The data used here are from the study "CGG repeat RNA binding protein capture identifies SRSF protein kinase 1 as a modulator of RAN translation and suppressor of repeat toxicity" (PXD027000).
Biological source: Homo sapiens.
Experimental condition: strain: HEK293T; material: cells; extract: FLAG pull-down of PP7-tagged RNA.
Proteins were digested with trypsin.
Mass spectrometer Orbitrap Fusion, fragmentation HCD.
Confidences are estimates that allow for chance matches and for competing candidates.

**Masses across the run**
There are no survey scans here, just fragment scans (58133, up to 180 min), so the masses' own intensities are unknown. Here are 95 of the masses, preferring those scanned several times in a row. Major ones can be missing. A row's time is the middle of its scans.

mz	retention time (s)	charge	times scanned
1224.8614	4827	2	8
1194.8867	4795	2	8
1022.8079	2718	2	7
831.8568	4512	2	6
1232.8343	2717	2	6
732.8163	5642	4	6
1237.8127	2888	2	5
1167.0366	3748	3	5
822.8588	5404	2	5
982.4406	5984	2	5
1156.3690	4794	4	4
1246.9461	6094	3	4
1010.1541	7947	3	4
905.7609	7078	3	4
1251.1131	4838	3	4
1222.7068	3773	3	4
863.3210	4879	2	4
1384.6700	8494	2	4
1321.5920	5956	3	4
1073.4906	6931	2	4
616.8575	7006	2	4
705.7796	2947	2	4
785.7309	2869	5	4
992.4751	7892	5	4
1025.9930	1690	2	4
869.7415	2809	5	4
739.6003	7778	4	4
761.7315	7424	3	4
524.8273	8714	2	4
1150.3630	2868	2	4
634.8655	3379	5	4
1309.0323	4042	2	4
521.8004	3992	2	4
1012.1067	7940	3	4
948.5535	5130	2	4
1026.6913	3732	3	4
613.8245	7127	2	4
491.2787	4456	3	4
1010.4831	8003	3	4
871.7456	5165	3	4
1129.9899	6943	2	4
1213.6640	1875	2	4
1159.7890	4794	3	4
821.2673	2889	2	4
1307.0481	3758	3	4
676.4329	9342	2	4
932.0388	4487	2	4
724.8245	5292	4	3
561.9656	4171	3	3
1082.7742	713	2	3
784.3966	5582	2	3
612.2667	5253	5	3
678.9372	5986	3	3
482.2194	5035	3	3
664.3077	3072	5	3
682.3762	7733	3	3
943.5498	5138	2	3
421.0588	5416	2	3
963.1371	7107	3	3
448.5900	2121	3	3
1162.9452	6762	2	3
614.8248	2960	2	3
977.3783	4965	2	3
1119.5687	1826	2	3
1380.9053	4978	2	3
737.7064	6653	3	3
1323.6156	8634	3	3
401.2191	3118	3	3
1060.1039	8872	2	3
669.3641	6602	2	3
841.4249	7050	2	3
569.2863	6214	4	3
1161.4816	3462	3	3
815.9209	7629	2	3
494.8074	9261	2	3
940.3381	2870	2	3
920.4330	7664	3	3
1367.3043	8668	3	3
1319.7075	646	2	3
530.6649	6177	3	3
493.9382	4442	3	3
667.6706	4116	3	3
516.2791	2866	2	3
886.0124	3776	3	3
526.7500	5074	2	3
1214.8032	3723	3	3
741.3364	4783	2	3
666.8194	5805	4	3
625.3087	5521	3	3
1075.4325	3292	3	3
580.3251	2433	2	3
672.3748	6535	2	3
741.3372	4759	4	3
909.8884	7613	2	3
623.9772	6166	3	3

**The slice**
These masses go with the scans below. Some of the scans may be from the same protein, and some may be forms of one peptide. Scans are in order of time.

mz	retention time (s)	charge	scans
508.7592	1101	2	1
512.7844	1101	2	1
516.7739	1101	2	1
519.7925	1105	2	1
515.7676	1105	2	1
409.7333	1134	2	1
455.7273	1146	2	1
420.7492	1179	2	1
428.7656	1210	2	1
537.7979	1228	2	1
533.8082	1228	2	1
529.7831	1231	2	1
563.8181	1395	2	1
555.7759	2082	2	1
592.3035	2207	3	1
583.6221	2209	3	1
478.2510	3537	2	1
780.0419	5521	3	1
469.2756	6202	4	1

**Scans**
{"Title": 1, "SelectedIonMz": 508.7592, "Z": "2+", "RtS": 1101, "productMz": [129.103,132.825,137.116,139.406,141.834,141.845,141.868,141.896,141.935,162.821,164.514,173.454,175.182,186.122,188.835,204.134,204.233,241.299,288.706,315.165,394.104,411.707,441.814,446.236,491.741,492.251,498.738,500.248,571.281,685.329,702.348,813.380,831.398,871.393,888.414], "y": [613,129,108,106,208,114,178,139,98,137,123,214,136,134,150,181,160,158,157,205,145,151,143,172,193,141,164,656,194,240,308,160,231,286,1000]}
Annotated peaks: y2+ at 204.134, y4+ at 446.236, y7+ at 702.348, y8+ at 831.398, y9+ at 888.414, b2+ at 186.122, b3+ at 315.165, b6+ at 571.281, b7+ at 685.329, b8+ at 813.380, y1-H2O+ at 129.103, y9-NH3+ at 871.393, p-NH3++ at 500.248
Leading candidate: KGEGAQNQGK 99%
Source protein: Ribosome-binding protein 1 (RRBP1, Q9P2E9)

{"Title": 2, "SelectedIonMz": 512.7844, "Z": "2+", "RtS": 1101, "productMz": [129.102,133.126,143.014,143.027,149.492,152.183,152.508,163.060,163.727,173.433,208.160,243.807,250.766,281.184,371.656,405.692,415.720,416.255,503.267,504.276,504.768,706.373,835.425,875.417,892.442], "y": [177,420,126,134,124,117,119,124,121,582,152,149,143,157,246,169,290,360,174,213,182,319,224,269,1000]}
Annotated peaks: y2+ at 208.160, y7+ at 706.373, y8+ at 835.425, y9+ at 892.442, y1-H2O+ at 133.126, y9-NH3+ at 875.417, p-NH3++ at 504.276
Leading candidate: K[+4.0251]GEGAQNQGK[+4.0251] 85%
Source protein: Ribosome-binding protein 1 (RRBP1, Q9P2E9)

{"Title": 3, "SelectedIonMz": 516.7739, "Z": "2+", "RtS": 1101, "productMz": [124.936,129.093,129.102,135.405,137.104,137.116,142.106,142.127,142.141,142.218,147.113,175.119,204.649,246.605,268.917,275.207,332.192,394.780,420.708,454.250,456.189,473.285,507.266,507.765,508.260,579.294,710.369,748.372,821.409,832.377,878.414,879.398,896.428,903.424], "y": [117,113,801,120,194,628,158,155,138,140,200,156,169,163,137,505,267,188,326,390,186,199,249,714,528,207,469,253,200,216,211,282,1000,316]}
Annotated peaks: y4+ at 454.250, y7+ at 710.369, y9+ at 896.428, b6+ at 579.294, b8+ at 821.409, b9+ at 878.414, y1-H2O+ at 137.116, y9-NH3+ at 879.398, p-H2O++ at 507.765, p-NH3++ at 508.260
Leading candidate: K[+8.0142]GEGAQNQGK[+8.0142] 99%
Source protein: Ribosome-binding protein 1 (RRBP1, Q9P2E9)

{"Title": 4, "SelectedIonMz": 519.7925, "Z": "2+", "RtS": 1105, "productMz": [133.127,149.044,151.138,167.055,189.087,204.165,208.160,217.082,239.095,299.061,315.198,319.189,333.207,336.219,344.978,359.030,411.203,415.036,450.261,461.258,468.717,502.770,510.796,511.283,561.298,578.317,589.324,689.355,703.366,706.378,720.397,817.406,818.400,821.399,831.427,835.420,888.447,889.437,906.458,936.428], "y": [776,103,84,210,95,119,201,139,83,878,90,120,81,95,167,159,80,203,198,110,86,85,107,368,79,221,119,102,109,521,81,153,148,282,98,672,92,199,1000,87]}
Annotated peaks: y1+ at 151.138, y2+ at 208.160, y3+ at 336.219, y4+ at 450.261, y5+ at 578.317, y7+ at 706.378, y8+ at 835.420, y9+ at 906.458, b2+ at 204.165, b3+ at 333.207, b6+ at 589.324, b7+ at 703.366, b8+ at 831.427, b9+ at 888.447, y1-H2O+ at 133.127, y3-NH3+ at 319.189, y5-NH3+ at 561.298, y7-NH3+ at 689.355, y8-H2O+ at 817.406, y8-NH3+ at 818.400, y9-NH3+ at 889.437, b3-H2O+ at 315.198, p-NH3++ at 511.283
Leading candidate: K[+4.0251]AEGAQNQGK[+4.0251] 99%
Source protein: Ribosome-binding protein 1 (RRBP1, Q9P2E9)

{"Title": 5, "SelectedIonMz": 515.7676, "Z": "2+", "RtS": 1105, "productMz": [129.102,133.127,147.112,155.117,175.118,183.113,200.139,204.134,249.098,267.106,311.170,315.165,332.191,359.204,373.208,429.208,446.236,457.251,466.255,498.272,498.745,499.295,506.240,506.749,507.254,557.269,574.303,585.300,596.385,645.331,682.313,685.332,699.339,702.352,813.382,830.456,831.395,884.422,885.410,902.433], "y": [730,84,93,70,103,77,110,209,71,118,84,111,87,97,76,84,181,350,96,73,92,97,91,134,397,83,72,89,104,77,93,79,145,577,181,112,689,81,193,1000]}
Annotated peaks: y1+ at 147.112, y2+ at 204.134, y3+ at 332.191, y4+ at 446.236, y6+ at 645.331, y7+ at 702.352, y8+ at 831.395, y9+ at 902.433, b2+ at 200.139, b6+ at 585.300, b7+ at 699.339, b9+ at 884.422, y1-H2O+ at 129.102, y3-NH3+ at 315.165, y4-NH3+ at 429.208, y5-NH3+ at 557.269, y7-NH3+ at 685.332, y8-H2O+ at 813.382, y9-NH3+ at 885.410, b2-NH3+ at 183.113, b3-H2O+ at 311.170, b7-NH3+ at 682.313, p-NH3++ at 507.254
Leading candidate: KAEGAQNQGK 99%
Source protein: Ribosome-binding protein 1 (RRBP1, Q9P2E9)

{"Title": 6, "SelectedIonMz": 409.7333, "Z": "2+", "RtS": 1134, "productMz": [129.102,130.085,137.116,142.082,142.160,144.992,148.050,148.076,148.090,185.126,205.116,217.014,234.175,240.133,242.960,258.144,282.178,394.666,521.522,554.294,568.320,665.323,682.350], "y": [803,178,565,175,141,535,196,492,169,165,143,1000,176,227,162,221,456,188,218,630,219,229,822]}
Annotated peaks: y1+ at 185.126, y2+ at 282.178, y5+ at 554.294, y6+ at 682.350, b4++ at 205.116, y4-H2O++ at 240.133, y6-NH3+ at 665.323
Leading candidate: K[+8.0142]QGSQPR[+10.0083] 99%
Source protein: Mortality factor 4-like protein 2 (MORF4L2, Q15014)

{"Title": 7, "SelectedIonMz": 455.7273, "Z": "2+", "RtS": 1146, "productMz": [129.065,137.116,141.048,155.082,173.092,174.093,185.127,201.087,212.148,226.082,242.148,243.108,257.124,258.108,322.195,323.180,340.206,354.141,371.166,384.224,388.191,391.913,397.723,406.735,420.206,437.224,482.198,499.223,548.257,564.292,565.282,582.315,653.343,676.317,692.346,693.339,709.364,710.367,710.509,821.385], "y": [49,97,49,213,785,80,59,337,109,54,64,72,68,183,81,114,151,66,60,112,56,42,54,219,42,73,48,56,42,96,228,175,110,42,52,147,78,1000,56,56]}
Annotated peaks: y2+ at 212.148, y3+ at 340.206, y6+ at 653.343, y7+ at 710.367, y8++ at 420.206, b2+ at 201.087, b3+ at 258.108, y1-H2O+ at 137.116, y3-H2O+ at 322.195, y3-NH3+ at 323.180, y4-NH3+ at 437.224, y5-NH3+ at 565.282, y7-NH3+ at 693.339, a2+ at 173.092, int(GA) at 129.065, int(QN) at 243.108, int(GAQ) at 257.124, int(QNQ) at 371.166, a2+ M+1 at 174.093
Leading candidate: AEGAQNQGK[+8.0142] 99%
Source protein: Ribosome-binding protein 1 (RRBP1, Q9P2E9)

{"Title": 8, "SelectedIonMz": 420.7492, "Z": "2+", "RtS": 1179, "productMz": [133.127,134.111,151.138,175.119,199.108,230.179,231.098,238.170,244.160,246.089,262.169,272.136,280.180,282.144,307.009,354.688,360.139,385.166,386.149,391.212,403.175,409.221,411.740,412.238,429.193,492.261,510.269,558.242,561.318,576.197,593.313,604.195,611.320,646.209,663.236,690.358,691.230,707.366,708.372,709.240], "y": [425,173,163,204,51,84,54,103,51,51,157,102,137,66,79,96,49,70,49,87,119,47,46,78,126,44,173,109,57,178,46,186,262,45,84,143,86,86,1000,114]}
Annotated peaks: y1+ at 151.138, y2+ at 280.180, y3+ at 409.221, y4+ at 510.269, y5+ at 611.320, y6+ at 708.372, y6++ at 354.688, b2+ at 230.179, b5+ at 561.318, b6+ at 690.358, y1-H2O+ at 133.127, y1-NH3+ at 134.111, y2-H2O+ at 262.169, y3-H2O+ at 391.212, y4-H2O+ at 492.261, y5-H2O+ at 593.313, p-H2O++ at 411.740, p-NH3++ at 412.238, int(PT) at 199.108, int(TE) at 231.098, int(TEE) at 360.139, int(PTTEE) at 558.242
Leading candidate: K[+4.0251]PTTEEK[+4.0251] 99%
Source protein: Large ribosomal subunit protein uL4 (RPL4, P36578)

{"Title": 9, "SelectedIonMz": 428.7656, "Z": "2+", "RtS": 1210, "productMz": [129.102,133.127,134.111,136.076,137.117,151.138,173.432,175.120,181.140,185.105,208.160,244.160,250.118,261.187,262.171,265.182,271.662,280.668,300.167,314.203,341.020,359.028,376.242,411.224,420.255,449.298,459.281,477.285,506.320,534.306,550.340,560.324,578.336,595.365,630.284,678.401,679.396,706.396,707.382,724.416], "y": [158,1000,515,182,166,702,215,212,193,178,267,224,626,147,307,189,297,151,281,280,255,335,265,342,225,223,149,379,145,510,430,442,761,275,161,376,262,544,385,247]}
Annotated peaks: y1+ at 151.138, b3+ at 376.242, b4+ at 477.285, b5+ at 578.336, b6+ at 706.396, y1-H2O+ at 133.127, y1-NH3+ at 134.111, y2-H2O+ at 261.187, y2-NH3+ at 262.171, b4-H2O+ at 459.281, b5-H2O+ at 560.324, b5-H2O++ at 280.668, a5+ at 550.340, a6+ at 678.401, p-NH3++ at 420.255
Leading candidate: R[+6.0201]VNTTQK[+4.0251] 99%
Source protein: Large ribosomal subunit protein uL4 (RPL4, P36578)

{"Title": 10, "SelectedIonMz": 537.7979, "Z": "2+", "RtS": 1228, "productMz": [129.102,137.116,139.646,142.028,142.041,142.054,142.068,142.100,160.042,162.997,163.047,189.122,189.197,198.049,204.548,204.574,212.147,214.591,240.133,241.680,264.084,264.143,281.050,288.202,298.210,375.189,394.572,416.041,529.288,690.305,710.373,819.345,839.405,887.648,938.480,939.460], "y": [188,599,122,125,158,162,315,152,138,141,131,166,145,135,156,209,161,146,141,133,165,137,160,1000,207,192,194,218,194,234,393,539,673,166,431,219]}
Annotated peaks: y2+ at 212.147, y7+ at 710.373, y8+ at 839.405, y9+ at 938.480, y1-H2O+ at 137.116, p-NH3++ at 529.288
Leading candidate: K[+8.0142]VEGAQNQGK[+8.0142] 80%
Source protein: Ribosome-binding protein 1 (RRBP1, Q9P2E9), if the peptide is right

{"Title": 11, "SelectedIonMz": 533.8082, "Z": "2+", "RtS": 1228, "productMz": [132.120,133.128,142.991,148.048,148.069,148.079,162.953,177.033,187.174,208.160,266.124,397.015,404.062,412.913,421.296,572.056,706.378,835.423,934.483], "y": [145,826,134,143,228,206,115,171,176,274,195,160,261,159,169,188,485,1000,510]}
Annotated peaks: y2+ at 208.160, y7+ at 706.378, y8+ at 835.423, y9+ at 934.483, y1-H2O+ at 133.128
Leading candidate: K[+4.0251]VEGAQNQGK[+4.0251] 90%
Source protein: Ribosome-binding protein 1 (RRBP1, Q9P2E9)

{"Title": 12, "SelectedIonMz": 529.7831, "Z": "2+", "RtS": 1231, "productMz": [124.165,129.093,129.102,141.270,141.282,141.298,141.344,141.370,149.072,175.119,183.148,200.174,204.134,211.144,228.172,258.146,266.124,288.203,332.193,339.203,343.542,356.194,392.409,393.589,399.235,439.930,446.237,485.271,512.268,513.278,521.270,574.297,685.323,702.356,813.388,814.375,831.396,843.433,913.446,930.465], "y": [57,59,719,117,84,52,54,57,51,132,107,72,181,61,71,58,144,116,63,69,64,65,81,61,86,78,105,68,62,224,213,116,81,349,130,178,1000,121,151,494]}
Annotated peaks: y2+ at 204.134, y3+ at 332.193, y4+ at 446.237, y5+ at 574.297, y7+ at 702.356, y8+ at 831.396, y9+ at 930.465, b2+ at 228.172, b5+ at 485.271, y1-H2O+ at 129.102, y7-NH3+ at 685.323, y8-H2O+ at 813.388, y8-NH3+ at 814.375, y9-NH3+ at 913.446, b2-NH3+ at 211.144, b3-H2O+ at 339.203, a2+ at 200.174, p-NH3++ at 521.270
Leading candidate: KVEGAQNQGK 99%
Source protein: Ribosome-binding protein 1 (RRBP1, Q9P2E9)

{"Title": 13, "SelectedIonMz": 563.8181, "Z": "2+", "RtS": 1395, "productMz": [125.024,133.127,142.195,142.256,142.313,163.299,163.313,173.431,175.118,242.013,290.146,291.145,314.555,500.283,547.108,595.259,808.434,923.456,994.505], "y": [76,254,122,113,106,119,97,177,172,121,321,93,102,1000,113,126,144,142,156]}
Annotated peaks: y8+ at 808.434, y9+ at 923.456, y10+ at 994.505, y1-H2O+ at 133.127
Leading candidate: K[+4.0251]ADSVANQGTK[+4.0251] 80%
Source protein: Ribosome-binding protein 1 (RRBP1, Q9P2E9), if the peptide is right

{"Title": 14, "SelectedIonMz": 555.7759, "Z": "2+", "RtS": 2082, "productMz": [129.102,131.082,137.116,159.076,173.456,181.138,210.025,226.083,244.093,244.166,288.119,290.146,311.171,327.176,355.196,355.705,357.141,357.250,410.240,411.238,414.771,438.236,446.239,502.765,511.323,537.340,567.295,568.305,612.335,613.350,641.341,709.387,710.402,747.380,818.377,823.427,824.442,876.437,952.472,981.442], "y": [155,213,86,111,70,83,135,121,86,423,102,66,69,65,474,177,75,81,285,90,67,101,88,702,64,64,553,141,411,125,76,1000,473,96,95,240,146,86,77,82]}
Annotated peaks: y6+ at 612.335, y7+ at 709.387, y7++ at 355.196, y8+ at 823.427, y9+ at 952.472, b2+ at 159.076, b3+ at 288.119, y4-H2O+ at 410.240, a2+ at 131.082
Leading candidate: SAENPPSGSVR[+10.0083] 50%
Source protein: Mortality factor 4-like protein 2 (MORF4L2, Q15014), if the peptide is right

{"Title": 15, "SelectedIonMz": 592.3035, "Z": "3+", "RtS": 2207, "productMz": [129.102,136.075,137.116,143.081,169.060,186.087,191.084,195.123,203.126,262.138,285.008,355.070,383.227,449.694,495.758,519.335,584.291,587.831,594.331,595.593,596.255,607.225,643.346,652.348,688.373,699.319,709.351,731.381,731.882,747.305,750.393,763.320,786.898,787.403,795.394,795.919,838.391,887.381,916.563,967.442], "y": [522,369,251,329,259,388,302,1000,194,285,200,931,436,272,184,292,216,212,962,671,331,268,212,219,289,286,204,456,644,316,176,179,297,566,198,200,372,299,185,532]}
Annotated peaks: y3+ at 383.227, y4+ at 519.335, y7+ at 916.563, y9++ at 587.831, y10++ at 652.348, y12++ at 731.381, b2+ at 186.087, y10-H2O++ at 643.346, b2-NH3+ at 169.060, b14-H2O++ at 786.898, y12++ M+1 at 731.882
Leading candidate: GQQSAEEENFK[+8.0142]K[+8.0142]PTR[+10.0083] 99%
Source protein: Mortality factor 4-like protein 2 (MORF4L2, Q15014)

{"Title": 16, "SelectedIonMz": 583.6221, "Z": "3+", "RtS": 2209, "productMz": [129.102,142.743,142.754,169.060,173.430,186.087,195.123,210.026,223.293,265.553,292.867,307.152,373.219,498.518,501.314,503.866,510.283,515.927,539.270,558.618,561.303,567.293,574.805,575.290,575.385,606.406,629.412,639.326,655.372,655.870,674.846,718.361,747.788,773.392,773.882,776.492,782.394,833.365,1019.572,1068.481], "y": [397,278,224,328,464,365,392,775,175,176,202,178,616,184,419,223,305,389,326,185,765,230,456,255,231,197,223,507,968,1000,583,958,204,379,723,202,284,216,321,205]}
Compared with scan 15, this peptide measures about 26.04 Da lighter. Shared peaks include scan 15's b2+. Shifted by that mass, divided by the ion's charge: that scan's y9++ to 574.805, y10++ to 639.326, y12++ to 718.361.
Annotated peaks: y3+ at 373.219, y4+ at 501.314, y5+ at 629.412, y8+ at 1019.572, y8++ at 510.283, y9++ at 574.805, y10++ at 639.326, y11++ at 674.846, y12++ at 718.361, y13++ at 782.394, b2+ at 186.087, y13-H2O++ at 773.392, y13-NH3++ at 773.882, b2-NH3+ at 169.060
Leading candidate: GQQSAEEENFKKPTR 99%
Source protein: Mortality factor 4-like protein 2 (MORF4L2, Q15014)

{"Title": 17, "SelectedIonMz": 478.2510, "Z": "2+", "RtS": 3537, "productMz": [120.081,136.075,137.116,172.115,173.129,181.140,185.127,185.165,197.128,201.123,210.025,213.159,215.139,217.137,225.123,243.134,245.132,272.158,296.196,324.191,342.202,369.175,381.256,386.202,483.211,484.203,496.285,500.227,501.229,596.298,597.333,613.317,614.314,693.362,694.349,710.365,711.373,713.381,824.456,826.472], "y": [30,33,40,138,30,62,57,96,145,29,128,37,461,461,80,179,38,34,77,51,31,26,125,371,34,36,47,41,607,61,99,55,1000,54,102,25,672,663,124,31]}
Annotated peaks: y1+ at 181.140, y3+ at 381.256, y4+ at 496.285, y5+ at 597.333, y6+ at 711.373, y7+ at 824.456, b2+ at 245.132, y6-H2O+ at 693.362, y6-NH3+ at 694.349, a2+ at 217.137
Leading candidate: MINTDLSR[+6.0201] 99%
Source protein: Large ribosomal subunit protein uL4 (RPL4, P36578)

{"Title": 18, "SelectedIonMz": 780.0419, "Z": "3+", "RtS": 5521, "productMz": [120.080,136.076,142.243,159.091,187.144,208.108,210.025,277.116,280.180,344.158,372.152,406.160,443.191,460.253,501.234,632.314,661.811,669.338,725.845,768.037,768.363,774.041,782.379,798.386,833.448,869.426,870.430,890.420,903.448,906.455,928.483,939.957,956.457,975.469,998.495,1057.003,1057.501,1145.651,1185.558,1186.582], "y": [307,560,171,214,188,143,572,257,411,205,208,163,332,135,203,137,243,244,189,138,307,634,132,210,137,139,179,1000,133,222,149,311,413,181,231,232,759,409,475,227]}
Annotated peaks: y6+ at 669.338, y7+ at 798.386, y8+ at 869.426, y9+ at 956.457, y10+ at 1057.501, y11+ at 1185.558, y12++ at 661.811, y14++ at 725.845, y15++ at 782.379, y17++ at 890.420, y18++ at 939.957, y19++ at 975.469, y20++ at 1057.003, b2-H2O+ at 208.108, b3-NH3+ at 372.152, b4-NH3+ at 443.191, b8-H2O+ at 870.430, b10-H2O+ at 998.495, b12-H2O++ at 632.314, p-H2O+++ at 774.041, Imm-Y at 136.076, Imm-W at 159.091
Leading candidate: QPYAVSELAGHQTSAESWGTGR[+6.0201] 99%
Source protein: Large ribosomal subunit protein uL4 (RPL4, P36578)

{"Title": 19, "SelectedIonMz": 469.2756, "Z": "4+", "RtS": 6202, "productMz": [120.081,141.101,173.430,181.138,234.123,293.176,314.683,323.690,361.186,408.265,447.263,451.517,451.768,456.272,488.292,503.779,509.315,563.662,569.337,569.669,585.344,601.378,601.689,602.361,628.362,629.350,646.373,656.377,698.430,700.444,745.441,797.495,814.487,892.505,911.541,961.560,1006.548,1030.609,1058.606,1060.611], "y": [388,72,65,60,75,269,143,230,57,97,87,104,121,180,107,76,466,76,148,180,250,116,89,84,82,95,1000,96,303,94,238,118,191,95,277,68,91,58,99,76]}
Annotated peaks: y1+ at 181.138, y3+ at 408.265, y4+ at 509.315, y5+ at 646.373, y5++ at 323.690, y6+ at 745.441, y7+ at 892.505, y8+ at 1006.548, y8++ at 503.779, y14+++ at 569.337, y15+++ at 601.689, y15++++ at 451.517, b6+ at 656.377, y5-H2O+ at 628.362, y5-NH3+ at 629.350, y5-H2O++ at 314.683, a2+ at 141.101, int(VNF) at 361.186, int(IR[+6.0201]PD) at 488.292, int(PIR[+6.0201]PD) at 585.344, int(PIR[+6.0201]PDI) at 698.430, Imm-F at 120.081, y15++++ M+1 at 451.768, y14+++ M+1 at 569.669
Leading candidate: APIR[+6.0201]PDIVNFVHTNLR[+6.0201] 99%
Source protein: Large ribosomal subunit protein uL4 (RPL4, P36578)

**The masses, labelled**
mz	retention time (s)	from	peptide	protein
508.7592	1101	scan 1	KGEGAQNQGK	RRBP1
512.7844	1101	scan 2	K[+4.0251]GEGAQNQGK[+4.0251]	RRBP1
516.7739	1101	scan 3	K[+8.0142]GEGAQNQGK[+8.0142]	RRBP1
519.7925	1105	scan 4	K[+4.0251]AEGAQNQGK[+4.0251]	RRBP1
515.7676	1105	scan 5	KAEGAQNQGK	RRBP1
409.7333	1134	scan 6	K[+8.0142]QGSQPR[+10.0083]	MORF4L2
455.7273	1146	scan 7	AEGAQNQGK[+8.0142]	RRBP1
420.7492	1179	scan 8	K[+4.0251]PTTEEK[+4.0251]	RPL4
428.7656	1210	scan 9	R[+6.0201]VNTTQK[+4.0251]	RPL4
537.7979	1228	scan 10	K[+8.0142]VEGAQNQGK[+8.0142] (uncertain)	RRBP1, if the peptide is right
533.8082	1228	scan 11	K[+4.0251]VEGAQNQGK[+4.0251]	RRBP1
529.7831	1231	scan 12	KVEGAQNQGK	RRBP1
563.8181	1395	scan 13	K[+4.0251]ADSVANQGTK[+4.0251] (uncertain)	RRBP1, if the peptide is right
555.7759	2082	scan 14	SAENPPSGSVR[+10.0083] (uncertain)	MORF4L2, if the peptide is right
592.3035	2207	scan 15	GQQSAEEENFK[+8.0142]K[+8.0142]PTR[+10.0083]	MORF4L2
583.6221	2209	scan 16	GQQSAEEENFKKPTR	MORF4L2
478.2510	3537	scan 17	MINTDLSR[+6.0201]	RPL4
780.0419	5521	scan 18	QPYAVSELAGHQTSAESWGTGR[+6.0201]	RPL4
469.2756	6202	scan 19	APIR[+6.0201]PDIVNFVHTNLR[+6.0201]	RPL4

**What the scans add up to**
- Scans 1, 2, 3, 4, 5, 7, 11 and 12: 4 peptides of Ribosome-binding protein 1 (RRBP1, Q9P2E9). These scans cover residues 261-270, 301-310 and 321-330 of its 1410 residues. Scans 10 and 13 may belong here too.
- Scans 6, 15 and 16: 2 peptides of Mortality factor 4-like protein 2 (MORF4L2, Q15014). These scans cover residues 5-26 of its 288 residues. Scan 14 may belong here too.
- Scans 8, 9, 17, 18 and 19: 5 peptides of Large ribosomal subunit protein uL4 (RPL4, P36578). These scans cover residues 30-45, 50-71, 114-120, 284-291 and 417-423 of its 427 residues.